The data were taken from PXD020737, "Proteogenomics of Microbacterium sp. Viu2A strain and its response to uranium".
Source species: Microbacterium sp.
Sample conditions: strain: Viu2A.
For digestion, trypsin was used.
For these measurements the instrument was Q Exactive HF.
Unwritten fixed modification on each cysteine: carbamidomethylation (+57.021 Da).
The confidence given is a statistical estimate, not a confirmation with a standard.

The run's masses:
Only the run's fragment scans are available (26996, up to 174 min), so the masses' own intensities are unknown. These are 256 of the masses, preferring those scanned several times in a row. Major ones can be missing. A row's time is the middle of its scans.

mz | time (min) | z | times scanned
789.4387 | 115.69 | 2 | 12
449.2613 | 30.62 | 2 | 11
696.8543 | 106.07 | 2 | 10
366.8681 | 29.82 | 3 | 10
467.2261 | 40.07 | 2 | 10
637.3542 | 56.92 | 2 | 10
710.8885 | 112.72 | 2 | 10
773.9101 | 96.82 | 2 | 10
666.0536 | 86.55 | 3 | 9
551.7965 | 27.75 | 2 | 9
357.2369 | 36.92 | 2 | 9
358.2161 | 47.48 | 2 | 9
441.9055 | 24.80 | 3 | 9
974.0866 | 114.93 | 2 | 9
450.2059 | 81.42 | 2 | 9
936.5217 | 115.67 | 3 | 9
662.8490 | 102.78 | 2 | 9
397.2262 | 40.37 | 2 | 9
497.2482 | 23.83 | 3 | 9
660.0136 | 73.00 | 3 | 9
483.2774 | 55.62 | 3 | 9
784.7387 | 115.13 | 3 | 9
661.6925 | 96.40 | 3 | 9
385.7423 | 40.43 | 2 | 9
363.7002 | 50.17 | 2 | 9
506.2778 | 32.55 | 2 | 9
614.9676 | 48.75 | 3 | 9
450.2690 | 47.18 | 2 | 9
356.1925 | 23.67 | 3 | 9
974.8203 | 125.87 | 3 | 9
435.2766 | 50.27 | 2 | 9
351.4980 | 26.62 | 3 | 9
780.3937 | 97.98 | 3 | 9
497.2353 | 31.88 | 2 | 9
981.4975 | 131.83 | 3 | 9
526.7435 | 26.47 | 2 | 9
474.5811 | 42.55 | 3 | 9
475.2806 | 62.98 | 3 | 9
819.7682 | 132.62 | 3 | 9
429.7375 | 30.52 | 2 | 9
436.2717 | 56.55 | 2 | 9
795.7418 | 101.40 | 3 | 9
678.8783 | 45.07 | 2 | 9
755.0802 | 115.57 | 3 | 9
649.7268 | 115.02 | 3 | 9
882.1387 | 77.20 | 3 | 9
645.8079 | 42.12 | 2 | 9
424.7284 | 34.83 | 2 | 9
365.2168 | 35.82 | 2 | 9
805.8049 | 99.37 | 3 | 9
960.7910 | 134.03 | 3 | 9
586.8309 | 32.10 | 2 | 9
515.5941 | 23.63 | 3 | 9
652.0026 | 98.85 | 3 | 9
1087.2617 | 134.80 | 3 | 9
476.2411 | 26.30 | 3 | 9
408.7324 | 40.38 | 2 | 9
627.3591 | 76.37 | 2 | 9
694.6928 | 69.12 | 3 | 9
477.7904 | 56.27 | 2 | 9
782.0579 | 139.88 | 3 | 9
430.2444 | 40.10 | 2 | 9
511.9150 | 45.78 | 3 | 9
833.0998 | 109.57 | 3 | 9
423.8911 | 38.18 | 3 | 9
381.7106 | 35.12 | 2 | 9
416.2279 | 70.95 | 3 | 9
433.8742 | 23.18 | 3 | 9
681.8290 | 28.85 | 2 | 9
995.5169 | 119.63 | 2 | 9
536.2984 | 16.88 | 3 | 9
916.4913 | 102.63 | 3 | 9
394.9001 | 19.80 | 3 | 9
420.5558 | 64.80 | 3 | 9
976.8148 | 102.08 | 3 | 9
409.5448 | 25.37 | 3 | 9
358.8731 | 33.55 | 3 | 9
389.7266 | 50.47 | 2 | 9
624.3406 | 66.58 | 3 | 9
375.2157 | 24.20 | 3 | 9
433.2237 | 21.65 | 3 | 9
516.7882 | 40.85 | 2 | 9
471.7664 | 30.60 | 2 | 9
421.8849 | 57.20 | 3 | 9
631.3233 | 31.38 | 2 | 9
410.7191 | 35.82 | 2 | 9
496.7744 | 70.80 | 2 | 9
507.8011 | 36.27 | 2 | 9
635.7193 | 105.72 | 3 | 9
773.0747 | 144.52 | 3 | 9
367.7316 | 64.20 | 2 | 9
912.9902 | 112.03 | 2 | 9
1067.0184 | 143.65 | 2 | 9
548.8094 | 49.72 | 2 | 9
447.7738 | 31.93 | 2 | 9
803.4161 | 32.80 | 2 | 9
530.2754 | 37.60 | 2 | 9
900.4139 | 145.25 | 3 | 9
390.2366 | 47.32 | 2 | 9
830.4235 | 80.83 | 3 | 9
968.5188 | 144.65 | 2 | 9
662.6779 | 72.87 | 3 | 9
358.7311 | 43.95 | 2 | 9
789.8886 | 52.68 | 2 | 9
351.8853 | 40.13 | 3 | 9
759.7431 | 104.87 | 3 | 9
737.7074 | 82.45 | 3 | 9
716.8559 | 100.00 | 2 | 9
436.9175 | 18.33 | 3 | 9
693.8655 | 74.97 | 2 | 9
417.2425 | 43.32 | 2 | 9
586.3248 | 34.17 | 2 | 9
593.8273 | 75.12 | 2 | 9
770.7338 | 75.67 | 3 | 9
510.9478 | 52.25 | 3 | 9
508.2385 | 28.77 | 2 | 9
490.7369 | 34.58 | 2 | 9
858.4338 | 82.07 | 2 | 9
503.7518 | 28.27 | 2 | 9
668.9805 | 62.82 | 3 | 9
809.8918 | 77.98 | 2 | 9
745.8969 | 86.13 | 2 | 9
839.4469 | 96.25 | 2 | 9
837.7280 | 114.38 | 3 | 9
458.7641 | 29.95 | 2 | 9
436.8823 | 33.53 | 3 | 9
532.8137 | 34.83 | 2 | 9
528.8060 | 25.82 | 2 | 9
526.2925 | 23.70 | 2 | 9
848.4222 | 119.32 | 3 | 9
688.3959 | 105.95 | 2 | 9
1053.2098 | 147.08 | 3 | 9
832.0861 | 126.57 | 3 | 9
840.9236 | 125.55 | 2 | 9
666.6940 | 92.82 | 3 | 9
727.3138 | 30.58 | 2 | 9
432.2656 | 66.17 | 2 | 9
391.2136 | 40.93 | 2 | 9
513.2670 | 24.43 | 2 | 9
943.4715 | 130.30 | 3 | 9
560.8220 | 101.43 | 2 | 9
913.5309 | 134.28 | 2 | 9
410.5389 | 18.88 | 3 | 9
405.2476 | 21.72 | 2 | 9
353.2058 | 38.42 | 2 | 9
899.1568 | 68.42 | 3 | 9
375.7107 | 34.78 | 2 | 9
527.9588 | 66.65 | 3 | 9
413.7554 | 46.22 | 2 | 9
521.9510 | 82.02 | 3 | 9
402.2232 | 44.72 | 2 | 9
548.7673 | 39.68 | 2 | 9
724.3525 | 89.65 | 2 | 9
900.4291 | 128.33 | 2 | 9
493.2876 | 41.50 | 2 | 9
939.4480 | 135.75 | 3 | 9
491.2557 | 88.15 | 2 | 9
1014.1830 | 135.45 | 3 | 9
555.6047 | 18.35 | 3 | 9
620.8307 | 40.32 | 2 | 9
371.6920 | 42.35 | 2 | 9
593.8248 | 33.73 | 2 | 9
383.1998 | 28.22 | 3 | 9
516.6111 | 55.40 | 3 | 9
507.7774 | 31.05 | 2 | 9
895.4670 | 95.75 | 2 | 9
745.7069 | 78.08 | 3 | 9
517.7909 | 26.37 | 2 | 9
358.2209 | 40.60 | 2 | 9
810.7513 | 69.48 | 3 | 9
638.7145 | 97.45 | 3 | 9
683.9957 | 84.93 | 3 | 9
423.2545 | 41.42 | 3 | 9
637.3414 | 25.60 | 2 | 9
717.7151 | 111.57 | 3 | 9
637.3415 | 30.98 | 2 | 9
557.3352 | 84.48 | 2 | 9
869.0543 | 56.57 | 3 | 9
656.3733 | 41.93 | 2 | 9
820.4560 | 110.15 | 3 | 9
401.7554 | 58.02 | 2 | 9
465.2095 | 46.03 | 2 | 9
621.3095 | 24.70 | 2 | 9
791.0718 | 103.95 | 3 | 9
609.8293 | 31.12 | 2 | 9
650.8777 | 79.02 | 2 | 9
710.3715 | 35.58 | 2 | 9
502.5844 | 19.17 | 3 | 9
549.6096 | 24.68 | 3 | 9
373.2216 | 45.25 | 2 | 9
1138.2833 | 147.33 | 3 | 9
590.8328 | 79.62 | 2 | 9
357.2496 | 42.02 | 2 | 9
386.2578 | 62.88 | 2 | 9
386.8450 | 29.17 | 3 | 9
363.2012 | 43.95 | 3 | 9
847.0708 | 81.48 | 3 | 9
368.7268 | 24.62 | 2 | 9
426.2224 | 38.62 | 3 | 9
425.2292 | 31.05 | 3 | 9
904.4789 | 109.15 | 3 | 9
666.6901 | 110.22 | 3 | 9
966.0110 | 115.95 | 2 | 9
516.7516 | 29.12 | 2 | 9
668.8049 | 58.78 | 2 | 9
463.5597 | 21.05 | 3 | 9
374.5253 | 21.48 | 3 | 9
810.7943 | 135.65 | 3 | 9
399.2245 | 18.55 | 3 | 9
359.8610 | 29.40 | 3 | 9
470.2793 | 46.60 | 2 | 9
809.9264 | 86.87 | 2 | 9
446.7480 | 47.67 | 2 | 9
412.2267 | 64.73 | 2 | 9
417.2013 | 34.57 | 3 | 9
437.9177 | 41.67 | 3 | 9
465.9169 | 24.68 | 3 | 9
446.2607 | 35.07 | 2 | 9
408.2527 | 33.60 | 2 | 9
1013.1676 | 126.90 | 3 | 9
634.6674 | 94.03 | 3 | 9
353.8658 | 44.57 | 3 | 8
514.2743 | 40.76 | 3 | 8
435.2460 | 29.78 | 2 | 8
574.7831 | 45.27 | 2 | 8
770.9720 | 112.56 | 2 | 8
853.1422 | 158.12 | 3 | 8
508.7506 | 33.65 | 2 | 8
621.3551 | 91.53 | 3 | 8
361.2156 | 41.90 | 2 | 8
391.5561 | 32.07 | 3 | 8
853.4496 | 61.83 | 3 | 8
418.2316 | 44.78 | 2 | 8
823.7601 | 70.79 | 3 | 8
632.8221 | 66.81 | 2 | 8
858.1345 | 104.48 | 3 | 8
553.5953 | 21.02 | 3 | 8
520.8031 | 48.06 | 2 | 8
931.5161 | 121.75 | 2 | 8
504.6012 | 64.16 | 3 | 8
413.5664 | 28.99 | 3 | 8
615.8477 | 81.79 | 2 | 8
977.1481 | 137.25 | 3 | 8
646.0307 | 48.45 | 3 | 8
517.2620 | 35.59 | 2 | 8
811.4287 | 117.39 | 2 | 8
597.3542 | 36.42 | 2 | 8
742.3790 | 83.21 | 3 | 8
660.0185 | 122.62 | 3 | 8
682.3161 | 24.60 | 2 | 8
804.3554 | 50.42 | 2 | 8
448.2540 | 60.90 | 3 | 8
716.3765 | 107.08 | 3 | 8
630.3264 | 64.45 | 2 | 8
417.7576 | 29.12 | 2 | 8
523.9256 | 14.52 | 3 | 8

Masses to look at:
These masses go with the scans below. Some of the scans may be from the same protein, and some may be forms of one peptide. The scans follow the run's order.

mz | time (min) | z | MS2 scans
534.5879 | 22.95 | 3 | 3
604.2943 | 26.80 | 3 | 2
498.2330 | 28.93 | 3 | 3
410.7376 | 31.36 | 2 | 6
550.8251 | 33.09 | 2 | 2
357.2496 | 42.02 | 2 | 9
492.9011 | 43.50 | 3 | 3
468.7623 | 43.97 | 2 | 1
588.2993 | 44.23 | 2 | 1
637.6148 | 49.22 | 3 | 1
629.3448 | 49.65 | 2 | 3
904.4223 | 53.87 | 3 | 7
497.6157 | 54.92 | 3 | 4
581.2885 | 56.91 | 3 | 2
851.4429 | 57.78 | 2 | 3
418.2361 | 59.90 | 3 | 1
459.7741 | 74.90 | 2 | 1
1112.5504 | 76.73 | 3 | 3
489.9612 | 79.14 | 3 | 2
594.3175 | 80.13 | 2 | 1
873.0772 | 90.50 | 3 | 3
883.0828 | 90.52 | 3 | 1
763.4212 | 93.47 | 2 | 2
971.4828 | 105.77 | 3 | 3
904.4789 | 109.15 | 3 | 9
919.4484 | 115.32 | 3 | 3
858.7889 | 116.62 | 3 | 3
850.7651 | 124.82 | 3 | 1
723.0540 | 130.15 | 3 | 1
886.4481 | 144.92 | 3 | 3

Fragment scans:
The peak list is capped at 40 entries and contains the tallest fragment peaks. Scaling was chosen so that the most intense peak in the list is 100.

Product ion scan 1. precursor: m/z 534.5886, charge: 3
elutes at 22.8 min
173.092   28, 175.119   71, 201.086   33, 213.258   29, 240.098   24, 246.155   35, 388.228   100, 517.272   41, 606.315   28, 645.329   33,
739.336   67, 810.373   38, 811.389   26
Top hit: EAGDREVAEQEAAAR, 90%
Source protein: SbsA Ig-like domain-containing protein (MLI01_21550, A0A4Y4BA20, Microbacterium maritypicum)
Assignments: 173.092 = a2, 175.119 = y1, 201.086 = b2, 240.098 = b3-H2O, 246.155 = y2, 388.228 = y4, 517.272 = y5, 645.329 = y6, 739.336 = b7-H2O, 810.373 = b8-H2O

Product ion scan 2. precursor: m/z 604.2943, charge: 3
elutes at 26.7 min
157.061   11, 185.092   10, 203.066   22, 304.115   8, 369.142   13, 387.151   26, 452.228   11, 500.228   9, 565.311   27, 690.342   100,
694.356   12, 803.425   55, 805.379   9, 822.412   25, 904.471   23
Top hit: FVALGDSLTEGLCDASR, 50%; or none of these, 50%
Source protein: D-inositol 3-phosphate glycosyltransferase (MTE01_05940, A0A4Y3QIB2, Microbacterium testaceum), if the peptide is right
Assignments: 203.066 = internal DS, 690.342 = b7, 803.425 = b8, 904.471 = b9
Likely also present: SHHEVGTGGQQEINYR (3+), giving 452.228 = y3, 565.311 = y4, 694.356 = y5, 822.412 = y6

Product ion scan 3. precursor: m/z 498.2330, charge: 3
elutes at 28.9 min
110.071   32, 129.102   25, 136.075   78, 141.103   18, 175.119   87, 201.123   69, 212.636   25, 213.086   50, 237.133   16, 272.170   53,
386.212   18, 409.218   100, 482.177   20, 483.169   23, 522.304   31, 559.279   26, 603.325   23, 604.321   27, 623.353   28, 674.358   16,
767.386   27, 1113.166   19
Top hit: QHSM[Oxidation]PDASTIYAR, 90%
Source protein: Htaa domain-containing protein (F6W70_11720, A0AAD3X0I5, Microbacterium maritypicum)
Assignments: 110.071 = immonium H, 136.075 = immonium Y, 175.119 = y1, 213.086 = internal PD, 409.218 = y3, 482.177 = b4-H2O, 483.169 = b4-NH3, 522.304 = y4, 623.353 = y5

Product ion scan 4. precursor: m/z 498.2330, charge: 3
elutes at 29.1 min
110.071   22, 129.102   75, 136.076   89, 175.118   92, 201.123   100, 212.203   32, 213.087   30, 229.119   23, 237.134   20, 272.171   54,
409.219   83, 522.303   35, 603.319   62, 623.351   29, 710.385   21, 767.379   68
The same precursor as scan 3 and at about the same time. Shared peaks include scan 3's y1, y3, y4 and y5.
Top hit: QHSM[Oxidation]PDASTIYAR, 90%
Source protein: Htaa domain-containing protein (F6W70_11720, A0AAD3X0I5, Microbacterium maritypicum)
Assignments: 110.071 = immonium H, 136.076 = immonium Y, 175.118 = y1, 213.087 = internal PD, 409.219 = y3, 522.303 = y4, 623.351 = y5, 710.385 = y6

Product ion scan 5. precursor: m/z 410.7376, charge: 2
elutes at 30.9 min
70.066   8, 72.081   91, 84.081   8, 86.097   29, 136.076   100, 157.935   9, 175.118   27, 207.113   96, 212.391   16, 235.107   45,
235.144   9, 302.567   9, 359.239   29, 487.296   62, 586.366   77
Top hit: AYVQAIR, 99%
Source protein: Aspartyl/glutamyl-tRNA(Asn/Gln) amidotransferase subunit B (gatB, A0A4Y4B2E5, Microbacterium maritypicum)
Assignments: 72.081 = immonium V, 86.097 = immonium L/I, 136.076 = immonium Y, 175.118 = y1, 207.113 = a2, 235.107 = b2, 359.239 = y3, 487.296 = y4, 586.366 = y5

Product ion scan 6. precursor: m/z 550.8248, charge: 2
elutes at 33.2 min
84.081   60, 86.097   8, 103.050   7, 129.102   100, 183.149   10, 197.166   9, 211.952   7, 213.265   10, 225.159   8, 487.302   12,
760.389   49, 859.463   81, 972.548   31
Top hit: KLVGTDALQR, 90%
Source protein: DUF885 domain-containing protein (MLI01_18650, A0A4Y4B987, Microbacterium maritypicum)
Assignments: 84.081 = immonium K-NH3, 86.097 = immonium L/I, 225.159 = b2-NH3, 487.302 = y4, 760.389 = y7, 859.463 = y8, 972.548 = y9

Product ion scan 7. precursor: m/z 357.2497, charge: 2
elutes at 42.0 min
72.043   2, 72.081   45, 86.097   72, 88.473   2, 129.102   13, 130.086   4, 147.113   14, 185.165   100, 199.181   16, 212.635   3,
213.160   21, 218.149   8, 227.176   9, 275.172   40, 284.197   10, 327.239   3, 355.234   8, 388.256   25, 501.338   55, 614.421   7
Top hit: VIIIGAK, 99%
Source protein: Sugar ABC transporter substrate-binding protein (xylF, A0A4Y4BA09, Microbacterium maritypicum)
Assignments: 72.081 = immonium V, 86.097 = immonium L/I, 129.102 = y1-H2O, 130.086 = y1-NH3, 147.113 = y1, 185.165 = a2, 199.181 = internal II-CO, 213.160 = b2, 218.149 = y2, 227.176 = internal II, 275.172 = y3, 284.197 = internal IIG, 355.234 = internal IIGA, 388.256 = y4, 501.338 = y5, 614.421 = y6

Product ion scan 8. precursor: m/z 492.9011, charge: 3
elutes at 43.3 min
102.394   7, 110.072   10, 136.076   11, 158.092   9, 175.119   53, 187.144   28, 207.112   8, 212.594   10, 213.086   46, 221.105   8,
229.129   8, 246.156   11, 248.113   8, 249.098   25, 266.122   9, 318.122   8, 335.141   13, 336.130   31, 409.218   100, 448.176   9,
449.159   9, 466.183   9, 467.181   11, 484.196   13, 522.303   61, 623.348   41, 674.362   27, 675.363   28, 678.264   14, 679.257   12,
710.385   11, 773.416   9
Relative to scan 3, the neutral mass is about 16.00 Da lighter. Recurring here: that scan's y1, y3, y4 and y5.
Top hit: QHSMPDASTIYAR, 99%
Source protein: Htaa domain-containing protein (F6W70_11720, A0AAD3X0I5, Microbacterium maritypicum)
Assignments: 110.072 = immonium H, 136.076 = immonium Y, 158.092 = y1-NH3, 175.119 = y1, 213.086 = internal PD, 229.129 = y2-NH3, 246.156 = y2, 248.113 = b2-H2O, 249.098 = b2-NH3, 266.122 = b2, 335.141 = b3-H2O, 336.130 = b3-NH3, 409.218 = y3, 466.183 = b4-H2O, 484.196 = b4, 522.303 = y4, 623.348 = y5, 678.264 = b6-H2O, 679.257 = b6-NH3, 710.385 = y6

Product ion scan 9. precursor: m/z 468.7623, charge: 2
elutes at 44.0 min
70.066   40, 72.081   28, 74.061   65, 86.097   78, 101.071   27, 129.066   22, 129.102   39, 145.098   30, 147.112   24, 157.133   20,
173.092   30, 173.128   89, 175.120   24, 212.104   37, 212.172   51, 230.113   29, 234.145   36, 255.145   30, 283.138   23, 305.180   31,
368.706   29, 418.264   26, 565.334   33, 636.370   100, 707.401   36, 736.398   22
Top hit: GATAAFLASK, 99%
Source protein: Enoyl-CoA hydratase/isomerase family protein (PWF71_05025, A0AAJ6ASG0, Microbacterium maritypicum)
Assignments: 74.061 = immonium T, 86.097 = immonium L/I, 101.071 = a2, 129.066 = b2, 129.102 = y1-H2O, 145.098 = internal AT-CO, 147.112 = y1, 173.092 = internal AT, 212.104 = b3-H2O, 230.113 = b3, 234.145 = y2, 283.138 = b4-H2O, 305.180 = y3, 418.264 = y4, 565.334 = y5, 636.370 = y6, 707.401 = y7

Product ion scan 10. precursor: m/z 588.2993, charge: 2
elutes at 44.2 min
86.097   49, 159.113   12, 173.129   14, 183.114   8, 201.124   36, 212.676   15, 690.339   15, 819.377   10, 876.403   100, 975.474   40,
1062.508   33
Top hit: ISVGEEDSIAR, 99%
Source protein: Aromatic amino acid aminotransferase (pat, A0A4Y4B141, Microbacterium maritypicum)
Assignments: 86.097 = immonium L/I, 173.129 = a2, 183.114 = b2-H2O, 201.124 = b2, 690.339 = y6, 819.377 = y7, 876.403 = y8, 975.474 = y9, 1062.508 = y10

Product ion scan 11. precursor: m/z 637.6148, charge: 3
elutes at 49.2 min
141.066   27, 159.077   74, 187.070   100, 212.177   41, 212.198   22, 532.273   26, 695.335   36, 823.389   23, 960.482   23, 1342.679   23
Top hit: GEEVDVNDTEQYDNGVK, 90%
Source protein: Sugar ABC transporter substrate-binding protein (xylF, A0A4Y4BA09, Microbacterium maritypicum)
Assignments: 159.077 = a2, 187.070 = b2, 532.273 = y5, 695.335 = y6, 823.389 = y7

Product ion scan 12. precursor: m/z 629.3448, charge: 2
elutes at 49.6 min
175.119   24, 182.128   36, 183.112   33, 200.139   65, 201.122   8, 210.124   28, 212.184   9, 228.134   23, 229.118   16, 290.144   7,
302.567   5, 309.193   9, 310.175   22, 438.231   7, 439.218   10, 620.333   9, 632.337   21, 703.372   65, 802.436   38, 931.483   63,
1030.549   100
Top hit: QVVEVATQIDR, 99%
Source protein: DUF885 domain-containing protein (MLI01_18650, A0A4Y4B987, Microbacterium maritypicum)
Assignments: 175.119 = y1, 200.139 = a2, 201.122 = internal VE-CO, 210.124 = b2-H2O, 228.134 = b2, 229.118 = internal VE, 290.144 = y2, 309.193 = b3-H2O, 310.175 = b3-NH3, 438.231 = b4-H2O, 439.218 = b4-NH3, 620.333 = p-H2O²⁺, 632.337 = y5, 703.372 = y6, 802.436 = y7, 931.483 = y8, 1030.549 = y9

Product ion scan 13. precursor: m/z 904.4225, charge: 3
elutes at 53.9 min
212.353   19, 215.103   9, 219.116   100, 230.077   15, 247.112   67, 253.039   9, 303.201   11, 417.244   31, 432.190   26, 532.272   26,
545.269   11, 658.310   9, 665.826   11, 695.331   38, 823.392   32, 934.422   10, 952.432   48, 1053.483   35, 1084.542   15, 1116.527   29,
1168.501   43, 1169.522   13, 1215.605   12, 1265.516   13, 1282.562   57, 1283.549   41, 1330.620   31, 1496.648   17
Relative to scan 11, the neutral mass is about 800.42 Da heavier. Shared peaks include scan 11's y5, y6 and y7.
Top hit: M[Oxidation]VGQLQKGEEVDVNDTEQYDNGVK, 99%
Source protein: Sugar ABC transporter substrate-binding protein (xylF, A0A4Y4BA09, Microbacterium maritypicum)
Assignments: 215.103 = internal VD, 219.116 = a2, 230.077 = internal ND, 247.112 = b2, 303.201 = y3, 417.244 = y4, 432.190 = b4, 532.272 = y5, 545.269 = b5, 665.826 = b12²⁺, 695.331 = y6, 823.392 = y7, 934.422 = y8-H2O, 952.432 = y8, 1053.483 = y9, 1116.527 = b10, 1168.501 = y10, 1215.605 = b11, 1265.516 = y11-NH3, 1282.562 = y11, 1330.620 = b12, 1496.648 = y13

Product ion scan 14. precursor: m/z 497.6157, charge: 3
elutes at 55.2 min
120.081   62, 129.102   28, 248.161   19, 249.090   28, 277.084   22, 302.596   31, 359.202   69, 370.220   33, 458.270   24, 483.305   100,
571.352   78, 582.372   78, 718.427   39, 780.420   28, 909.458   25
Top hit: NRVIVEGVNYVTK, 90%
Source protein: 50S ribosomal protein L24 (rplX, A0ACD4B493, Microbacterium maritypicum)
Assignments: 129.102 = y1-H2O, 248.161 = y2, 370.220 = b3, 483.305 = b4, 582.372 = b5, 780.420 = y7, 909.458 = y8

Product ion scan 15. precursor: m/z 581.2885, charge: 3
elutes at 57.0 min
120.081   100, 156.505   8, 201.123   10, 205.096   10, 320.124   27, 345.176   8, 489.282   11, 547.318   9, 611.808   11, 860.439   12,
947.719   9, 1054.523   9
Top hit: FGDLSPAGHEEIAAATR, 90%
Source protein: DUF885 domain-containing protein (MLI01_18650, A0A4Y4B987, Microbacterium maritypicum)
Assignments: 120.081 = immonium F, 201.123 = internal LS, 205.096 = b2, 320.124 = b3, 489.282 = y5, 611.808 = y12²⁺, 860.439 = y8, 1054.523 = y10

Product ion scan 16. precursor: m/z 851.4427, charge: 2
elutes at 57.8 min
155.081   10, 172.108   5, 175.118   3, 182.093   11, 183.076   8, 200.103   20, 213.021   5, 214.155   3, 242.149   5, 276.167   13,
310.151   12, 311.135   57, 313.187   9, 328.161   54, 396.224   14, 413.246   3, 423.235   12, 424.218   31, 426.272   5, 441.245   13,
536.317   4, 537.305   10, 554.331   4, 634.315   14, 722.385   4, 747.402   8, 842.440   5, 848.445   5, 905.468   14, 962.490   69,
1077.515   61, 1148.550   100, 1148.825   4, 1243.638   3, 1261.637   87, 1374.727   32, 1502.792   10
Top hit: QAQILADGGTITQETR, 99%
Source protein: Aspartyl/glutamyl-tRNA(Asn/Gln) amidotransferase subunit B (gatB, A0A4Y4B2E5, Microbacterium maritypicum)
Assignments: 172.108 = a2, 175.118 = y1, 182.093 = b2-H2O, 183.076 = b2-NH3, 200.103 = b2, 214.155 = internal QI-CO, 242.149 = internal QI, 276.167 = y2, 310.151 = b3-H2O, 311.135 = b3-NH3, 313.187 = internal AQI, 328.161 = b3, 423.235 = b4-H2O, 424.218 = b4-NH3, 426.272 = internal AQIL, 441.245 = b4, 536.317 = b5-H2O, 537.305 = b5-NH3, 554.331 = b5, 634.315 = y5, 722.385 = b7-H2O, 747.402 = y6, 842.440 = p-H2O²⁺, 848.445 = y7, 905.468 = y8, 962.490 = y9, 1077.515 = y10, 1148.550 = y11, 1243.638 = y12-H2O, 1261.637 = y12, 1374.727 = y13, 1502.792 = y14

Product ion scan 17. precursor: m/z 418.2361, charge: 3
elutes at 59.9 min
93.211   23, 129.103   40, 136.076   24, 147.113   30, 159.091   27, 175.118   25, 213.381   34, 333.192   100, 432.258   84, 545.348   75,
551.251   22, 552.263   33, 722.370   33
Top hit: TKSYEVIVWK, 99%
Source protein: Htaa domain-containing protein (F6W70_11720, A0AAD3X0I5, Microbacterium maritypicum)
Assignments: 129.103 = y1-H2O, 136.076 = immonium Y, 147.113 = y1, 159.091 = b3²⁺, 333.192 = y2, 432.258 = y3, 545.348 = y4

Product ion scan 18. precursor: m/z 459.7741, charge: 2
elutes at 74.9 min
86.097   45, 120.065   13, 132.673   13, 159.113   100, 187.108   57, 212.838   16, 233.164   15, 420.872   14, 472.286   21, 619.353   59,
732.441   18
Top hit: SVLFSPLR, 90%
Source protein: Oxidoreductase (MLI01_14720, A0A4Y4B8P7, Microbacterium maritypicum)
Assignments: 86.097 = immonium L/I, 159.113 = a2, 187.108 = b2, 472.286 = y4, 619.353 = y5, 732.441 = y6

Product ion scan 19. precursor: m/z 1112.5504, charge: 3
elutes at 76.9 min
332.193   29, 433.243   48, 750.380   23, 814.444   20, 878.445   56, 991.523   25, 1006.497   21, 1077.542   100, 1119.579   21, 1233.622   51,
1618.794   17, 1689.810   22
Top hit: AGFKPDVQYAPASNTVAEQQNQIQAM[Oxidation]VTGGAK, 90%
Source protein: Sugar ABC transporter substrate-binding protein (xylF, A0A4Y4BA09, Microbacterium maritypicum)
Assignments: 332.193 = y4, 433.243 = y5, 750.380 = y8, 814.444 = y9-CH4SO, 878.445 = y9, 991.523 = y10, 1006.497 = b9, 1077.542 = b10, 1119.579 = y11, 1233.622 = y12, 1618.794 = y15, 1689.810 = y16

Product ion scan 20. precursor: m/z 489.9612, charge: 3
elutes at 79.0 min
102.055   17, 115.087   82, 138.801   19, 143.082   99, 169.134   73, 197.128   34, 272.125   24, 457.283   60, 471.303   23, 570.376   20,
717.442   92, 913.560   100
Top hit: AAELGLPVFVKPAR, 90%
Source protein: D-alanine--D-alanine ligase (ddl, A0A4Y4B6H3, Microbacterium maritypicum)
Assignments: 102.055 = immonium E, 115.087 = a2, 143.082 = b2, 169.134 = internal PV-CO, 197.128 = internal PV, 272.125 = b3, 457.283 = y8²⁺, 471.303 = y4, 570.376 = y5, 717.442 = y6, 913.560 = y8

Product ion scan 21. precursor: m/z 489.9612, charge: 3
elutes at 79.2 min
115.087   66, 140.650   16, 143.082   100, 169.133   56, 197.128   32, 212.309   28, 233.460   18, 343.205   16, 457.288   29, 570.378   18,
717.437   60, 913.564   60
Same precursor as scan 20 and at about the same time. The peaks in common include scan 20's b2, y5, y6, y8 and y8²⁺.
Top hit: AAELGLPVFVKPAR, 90%
Source protein: D-alanine--D-alanine ligase (ddl, A0A4Y4B6H3, Microbacterium maritypicum)
Assignments: 115.087 = a2, 143.082 = b2, 169.133 = internal PV-CO, 197.128 = internal PV, 343.205 = y3, 457.288 = y8²⁺, 570.378 = y5, 717.437 = y6, 913.564 = y8

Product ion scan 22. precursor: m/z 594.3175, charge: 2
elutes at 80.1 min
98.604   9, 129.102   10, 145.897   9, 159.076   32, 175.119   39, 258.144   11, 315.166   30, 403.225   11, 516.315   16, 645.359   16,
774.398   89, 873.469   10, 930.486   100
Top hit: TGVGVEELLDR, 99%
Source protein: Elongation factor 4 (lepA, A0AAJ5VDQ4, Microbacterium maritypicum)
Assignments: 159.076 = b2, 175.119 = y1, 258.144 = b3, 315.166 = b4, 403.225 = y3, 516.315 = y4, 645.359 = y5, 774.398 = y6, 873.469 = y7, 930.486 = y8

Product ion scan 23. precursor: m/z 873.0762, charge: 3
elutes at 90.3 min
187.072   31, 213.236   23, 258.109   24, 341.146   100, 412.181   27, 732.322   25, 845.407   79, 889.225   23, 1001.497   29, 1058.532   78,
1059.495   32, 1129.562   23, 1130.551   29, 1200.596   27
Top hit: DAATAPGSYGVYTYAAGGVINADQER, 90%
Source protein: Htaa domain-containing protein (F6W70_11720, A0AAD3X0I5, Microbacterium maritypicum)
Assignments: 187.072 = b2, 258.109 = b3, 341.146 = b4-H2O, 412.181 = b5-H2O, 732.322 = y6, 845.407 = y7, 1001.497 = y9, 1058.532 = y10, 1129.562 = y11, 1200.596 = y12

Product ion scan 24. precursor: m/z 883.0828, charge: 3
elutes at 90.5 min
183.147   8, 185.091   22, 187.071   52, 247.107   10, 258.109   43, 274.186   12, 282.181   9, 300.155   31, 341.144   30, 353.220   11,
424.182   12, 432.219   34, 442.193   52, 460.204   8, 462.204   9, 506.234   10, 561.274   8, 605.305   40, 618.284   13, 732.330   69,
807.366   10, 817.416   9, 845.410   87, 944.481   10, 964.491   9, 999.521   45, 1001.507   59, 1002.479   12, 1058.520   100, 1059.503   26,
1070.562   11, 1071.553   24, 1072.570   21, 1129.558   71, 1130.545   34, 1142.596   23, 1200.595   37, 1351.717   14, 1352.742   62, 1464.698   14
Top hit: DAATTPGSYGVYTYAAGGVINADQER, 99%
Source protein: Htaa domain-containing protein (F6W70_11720, A0AAD3X0I5, Microbacterium maritypicum)
Assignments: 187.071 = b2, 258.109 = b3, 300.155 = internal TTP, 341.144 = b4-H2O, 432.219 = y3, 442.193 = b5-H2O, 460.204 = b5, 618.284 = y5, 732.330 = y6, 845.410 = y7, 944.481 = y8, 1001.507 = y9, 1058.520 = y10, 1129.558 = y11, 1200.595 = y12, 1464.698 = y14

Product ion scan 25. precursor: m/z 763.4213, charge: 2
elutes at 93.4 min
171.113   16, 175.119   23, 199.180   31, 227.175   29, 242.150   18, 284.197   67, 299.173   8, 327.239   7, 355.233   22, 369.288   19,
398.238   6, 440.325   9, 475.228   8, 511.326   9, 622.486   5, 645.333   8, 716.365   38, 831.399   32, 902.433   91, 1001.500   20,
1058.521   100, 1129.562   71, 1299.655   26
Top hit: LLGLAGVADAAVNADR, 99%
Source protein: Peptidase M13 (F6W70_01225, A0AAD3X4Q1, Microbacterium maritypicum)
Assignments: 171.113 = internal LG, 175.119 = y1, 199.180 = a2, 227.175 = b2, 242.150 = internal GLA, 284.197 = b3, 299.173 = internal GLAG, 355.233 = internal LGLA, 475.228 = y4, 645.333 = y6, 716.365 = y7, 831.399 = y8, 902.433 = y9, 1001.500 = y10, 1058.521 = y11, 1129.562 = y12, 1299.655 = y14

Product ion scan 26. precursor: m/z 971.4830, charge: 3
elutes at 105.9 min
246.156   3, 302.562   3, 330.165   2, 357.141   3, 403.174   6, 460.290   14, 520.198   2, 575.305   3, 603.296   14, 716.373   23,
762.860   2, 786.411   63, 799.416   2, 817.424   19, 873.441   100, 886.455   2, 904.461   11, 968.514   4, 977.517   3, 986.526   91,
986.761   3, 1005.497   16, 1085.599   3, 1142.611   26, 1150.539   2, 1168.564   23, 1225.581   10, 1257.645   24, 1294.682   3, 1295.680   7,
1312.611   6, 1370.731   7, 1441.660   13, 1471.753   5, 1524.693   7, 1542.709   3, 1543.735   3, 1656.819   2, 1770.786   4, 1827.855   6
Top hit: RMDSILTSTYGSETLDGVLSPNDTLAR, 99%
Source protein: Sugar ABC transporter substrate-binding protein (xylF, A0A4Y4BA09, Microbacterium maritypicum)
Assignments: 246.156 = y2, 330.165 = internal TLD, 403.174 = b3, 460.290 = y4, 575.305 = y5, 603.296 = b5, 716.373 = b6, 762.860 = b14-H2O²⁺, 786.411 = y7, 799.416 = b7-H2O, 817.424 = b7, 873.441 = y8, 886.455 = b8-H2O, 904.461 = b8, 968.514 = y9-H2O, 986.526 = y9, 1005.497 = b9, 1085.599 = y10, 1142.611 = y11, 1150.539 = b10-H2O, 1168.564 = b10, 1225.581 = b11, 1257.645 = y12, 1312.611 = b12, 1370.731 = y13, 1441.660 = b13, 1471.753 = y14, 1524.693 = b14-H2O, 1542.709 = b14, 1827.855 = b17

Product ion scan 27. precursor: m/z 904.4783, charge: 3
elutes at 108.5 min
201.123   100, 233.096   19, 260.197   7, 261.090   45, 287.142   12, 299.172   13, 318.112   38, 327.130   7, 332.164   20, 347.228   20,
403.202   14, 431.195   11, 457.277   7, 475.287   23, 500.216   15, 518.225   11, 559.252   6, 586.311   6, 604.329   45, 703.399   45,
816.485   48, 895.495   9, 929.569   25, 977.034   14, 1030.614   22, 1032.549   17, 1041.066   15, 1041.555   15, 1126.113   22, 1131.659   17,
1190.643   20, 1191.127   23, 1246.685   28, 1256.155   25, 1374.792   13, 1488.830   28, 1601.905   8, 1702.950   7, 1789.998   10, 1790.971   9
Top hit: SIMEGIQYSTINKDTTLLVEQSIK, 99%
Source protein: Sugar ABC transporter substrate-binding protein (xylF, A0A4Y4BA09, Microbacterium maritypicum)
Assignments: 201.123 = b2, 233.096 = internal ME-CO, 260.197 = y2, 261.090 = internal ME, 299.172 = internal GIQ, 318.112 = internal MEG, 332.164 = b3, 347.228 = y3, 431.195 = internal IMEG, 457.277 = y4-H2O, 475.287 = y4, 500.216 = b5-H2O, 518.225 = b5, 586.311 = y5-H2O, 604.329 = y5, 703.399 = y6, 816.485 = y7, 895.495 = y16²⁺, 929.569 = y8, 977.034 = y17²⁺, 1030.614 = y9, 1032.549 = y18-NH3²⁺, 1041.066 = y18²⁺, 1126.113 = y20²⁺, 1131.659 = y10, 1190.643 = y21²⁺, 1246.685 = y11, 1256.155 = y22²⁺, 1374.792 = y12, 1488.830 = y13, 1601.905 = y14, 1702.950 = y15, 1789.998 = y16

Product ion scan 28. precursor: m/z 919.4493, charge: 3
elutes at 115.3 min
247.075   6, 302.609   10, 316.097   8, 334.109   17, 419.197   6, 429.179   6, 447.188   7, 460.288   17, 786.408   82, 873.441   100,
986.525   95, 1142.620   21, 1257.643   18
Compared with scan 26, this peptide measures about 156.10 Da lighter. Recurring here: that scan's y4, y7, y8, y9, y11 and y12. Shifted by that mass: that scan's b3 to 247.075 (b2 here), b5 to 447.188 (b4 here).
Top hit: MDSILTSTYGSETLDGVLSPNDTLAR, 90%
Source protein: Sugar ABC transporter substrate-binding protein (xylF, A0A4Y4BA09, Microbacterium maritypicum)
Assignments: 247.075 = b2, 316.097 = b3-H2O, 334.109 = b3, 419.197 = a4, 429.179 = b4-H2O, 447.188 = b4, 460.288 = y4, 786.408 = y7, 873.441 = y8, 986.525 = y9, 1142.620 = y11, 1257.643 = y12

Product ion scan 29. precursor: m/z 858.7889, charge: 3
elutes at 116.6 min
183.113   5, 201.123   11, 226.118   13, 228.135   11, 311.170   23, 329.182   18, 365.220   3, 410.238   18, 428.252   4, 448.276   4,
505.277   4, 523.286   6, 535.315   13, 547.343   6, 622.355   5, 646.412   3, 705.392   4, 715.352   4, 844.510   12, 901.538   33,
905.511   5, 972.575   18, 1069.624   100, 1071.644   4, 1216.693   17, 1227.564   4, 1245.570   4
Top hit: GAVTVTDAQWDTLFPAGPTVVTTVK, 99%
Source protein: Htaa domain-containing protein (F6W70_11720, A0AAD3X0I5, Microbacterium maritypicum)
Assignments: 183.113 = internal VT-H2O, 201.123 = internal VT, 226.118 = internal PAG, 228.135 = b3, 311.170 = b4-H2O, 329.182 = b4, 410.238 = b5-H2O, 428.252 = b5, 448.276 = y4, 523.286 = internal PAGPTV, 535.315 = y11²⁺, 547.343 = y5, 646.412 = y6, 715.352 = b8, 844.510 = y8, 901.538 = y9, 972.575 = y10, 1069.624 = y11, 1216.693 = y12, 1227.564 = b12-H2O, 1245.570 = b12

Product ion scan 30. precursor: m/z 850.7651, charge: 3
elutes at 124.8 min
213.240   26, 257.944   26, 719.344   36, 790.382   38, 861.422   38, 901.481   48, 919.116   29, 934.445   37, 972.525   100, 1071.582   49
Top hit: VIDAHDAPDVLTVETLAAAESWAR, 60%; or none of these, 40%
Source protein: 1-deoxy-D-xylulose-5-phosphate reductoisomerase (dxr, A0ACD4B1V4, Microbacterium maritypicum), if the peptide is right
Assignments: 719.344 = y6, 790.382 = y7, 861.422 = y8, 934.445 = b9

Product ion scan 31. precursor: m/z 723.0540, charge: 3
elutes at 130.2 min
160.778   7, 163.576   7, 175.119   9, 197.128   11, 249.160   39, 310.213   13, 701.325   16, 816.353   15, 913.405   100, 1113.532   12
Top hit: YLPVLVQAGLSLPDESYFR, 90%
Source protein: a variant or close relative of Peptidase M13 (F6W70_01225, A0AAD3X4Q1, Microbacterium maritypicum)
Assignments: 175.119 = y1, 197.128 = internal PV, 249.160 = a2, 310.213 = internal LPV, 701.325 = y5, 816.353 = y6, 913.405 = y7

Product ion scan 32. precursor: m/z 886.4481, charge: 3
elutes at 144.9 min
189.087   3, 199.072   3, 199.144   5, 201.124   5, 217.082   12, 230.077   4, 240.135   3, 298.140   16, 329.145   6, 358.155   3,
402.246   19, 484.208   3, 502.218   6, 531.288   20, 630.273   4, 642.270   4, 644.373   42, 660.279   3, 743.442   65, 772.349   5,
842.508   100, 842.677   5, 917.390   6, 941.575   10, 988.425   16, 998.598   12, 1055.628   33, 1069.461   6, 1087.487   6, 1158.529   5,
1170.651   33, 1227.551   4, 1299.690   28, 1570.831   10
Top hit: DTVGESAQEAVASLEDGGVVVIENLR, 99%
Source protein: Phosphoglycerate kinase (pgk, A0AAD3X5J6, Microbacterium maritypicum)
Assignments: 189.087 = a2, 199.072 = b2-H2O, 199.144 = internal VV, 201.124 = internal TV, 217.082 = b2, 230.077 = internal DGG, 298.140 = b3-H2O, 329.145 = internal AQE, 402.246 = y3, 484.208 = b5-H2O, 502.218 = b5, 531.288 = y4, 642.270 = b7-H2O, 644.373 = y5, 660.279 = b7, 743.442 = y6, 842.508 = y7, 917.390 = b9, 941.575 = y8, 988.425 = b10, 998.598 = y9, 1055.628 = y10, 1087.487 = b11, 1158.529 = b12, 1170.651 = y11, 1227.551 = b13-H2O, 1299.690 = y12, 1570.831 = y15

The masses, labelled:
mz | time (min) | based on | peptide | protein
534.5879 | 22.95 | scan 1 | EAGDREVAEQEAAAR | SbsA Ig-like domain-containing protein (A0A4Y4BA20)
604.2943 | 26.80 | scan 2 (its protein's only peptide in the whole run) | FVALGDSLTEGLCDASR (uncertain) | D-inositol 3-phosphate glycosyltransferase (A0A4Y3QIB2), if the peptide is right (rests on one peptide)
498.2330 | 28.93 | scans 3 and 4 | QHSM[Oxidation]PDASTIYAR | Htaa domain-containing protein (A0AAD3X0I5)
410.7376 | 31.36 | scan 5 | AYVQAIR | gatB
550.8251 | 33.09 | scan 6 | KLVGTDALQR | DUF885 domain-containing protein (A0A4Y4B987)
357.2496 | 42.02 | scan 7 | VIIIGAK | xylF
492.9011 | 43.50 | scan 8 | QHSMPDASTIYAR | Htaa domain-containing protein (A0AAD3X0I5)
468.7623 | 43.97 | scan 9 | GATAAFLASK | Enoyl-CoA hydratase/isomerase family protein (A0AAJ6ASG0)
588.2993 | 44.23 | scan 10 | ISVGEEDSIAR | pat
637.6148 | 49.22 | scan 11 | GEEVDVNDTEQYDNGVK | xylF
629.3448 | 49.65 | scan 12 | QVVEVATQIDR | DUF885 domain-containing protein (A0A4Y4B987)
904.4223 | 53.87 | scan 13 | M[Oxidation]VGQLQKGEEVDVNDTEQYDNGVK | xylF
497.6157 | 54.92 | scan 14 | NRVIVEGVNYVTK | rplX
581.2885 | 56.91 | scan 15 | FGDLSPAGHEEIAAATR | DUF885 domain-containing protein (A0A4Y4B987)
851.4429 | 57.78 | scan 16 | QAQILADGGTITQETR | gatB
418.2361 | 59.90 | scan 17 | TKSYEVIVWK | Htaa domain-containing protein (A0AAD3X0I5)
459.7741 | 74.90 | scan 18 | SVLFSPLR | Oxidoreductase (A0A4Y4B8P7)
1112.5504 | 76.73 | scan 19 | AGFKPDVQYAPASNTVAEQQNQIQAM[Oxidation]VTGGAK | xylF
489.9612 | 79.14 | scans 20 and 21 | AAELGLPVFVKPAR | ddl
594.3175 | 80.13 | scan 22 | TGVGVEELLDR | lepA
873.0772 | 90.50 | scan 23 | DAATAPGSYGVYTYAAGGVINADQER | Htaa domain-containing protein (A0AAD3X0I5)
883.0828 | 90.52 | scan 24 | DAATTPGSYGVYTYAAGGVINADQER | Htaa domain-containing protein (A0AAD3X0I5)
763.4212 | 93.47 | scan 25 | LLGLAGVADAAVNADR | Peptidase M13 (A0AAD3X4Q1)
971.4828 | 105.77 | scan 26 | RMDSILTSTYGSETLDGVLSPNDTLAR | xylF
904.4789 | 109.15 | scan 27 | SIMEGIQYSTINKDTTLLVEQSIK | xylF
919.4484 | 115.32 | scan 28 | MDSILTSTYGSETLDGVLSPNDTLAR | xylF
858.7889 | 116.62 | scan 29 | GAVTVTDAQWDTLFPAGPTVVTTVK | Htaa domain-containing protein (A0AAD3X0I5)
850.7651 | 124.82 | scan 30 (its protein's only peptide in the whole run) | VIDAHDAPDVLTVETLAAAESWAR (uncertain) | dxr, if the peptide is right (rests on one peptide)
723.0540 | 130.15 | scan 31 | YLPVLVQAGLSLPDESYFR | a variant or close relative of Peptidase M13 (A0AAD3X4Q1)
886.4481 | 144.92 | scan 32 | DTVGESAQEAVASLEDGGVVVIENLR | pgk

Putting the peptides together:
- Scans 3, 4, 8, 17, 23, 24 and 29: 5 peptides of Htaa domain-containing protein (F6W70_11720, A0AAD3X0I5, Microbacterium maritypicum). These scans cover residues 325-350, 437-446, 599-624 and 721-758 of its 1398 residues.
- Scans 5 and 16: 2 peptides of Aspartyl/glutamyl-tRNA(Asn/Gln) amidotransferase subunit B (gatB, A0A4Y4B2E5, Microbacterium maritypicum). These scans cover residues 197-203 and 263-278 of its 504 residues.
- Scans 6, 12 and 15: 3 peptides of DUF885 domain-containing protein (MLI01_18650, A0A4Y4B987, Microbacterium maritypicum). These scans cover residues 42-58, 161-171 and 297-306 of its 558 residues.
- Scans 7, 11, 13, 19, 26, 27 and 28: 7 peptides of Sugar ABC transporter substrate-binding protein (xylF, A0A4Y4BA09, Microbacterium maritypicum). These scans cover residues 73-111, 235-261 and 289-336 of its 371 residues.
- Scans 25 and 31: 2 peptides of Peptidase M13 (F6W70_01225, A0AAD3X4Q1, Microbacterium maritypicum) or of its close relatives.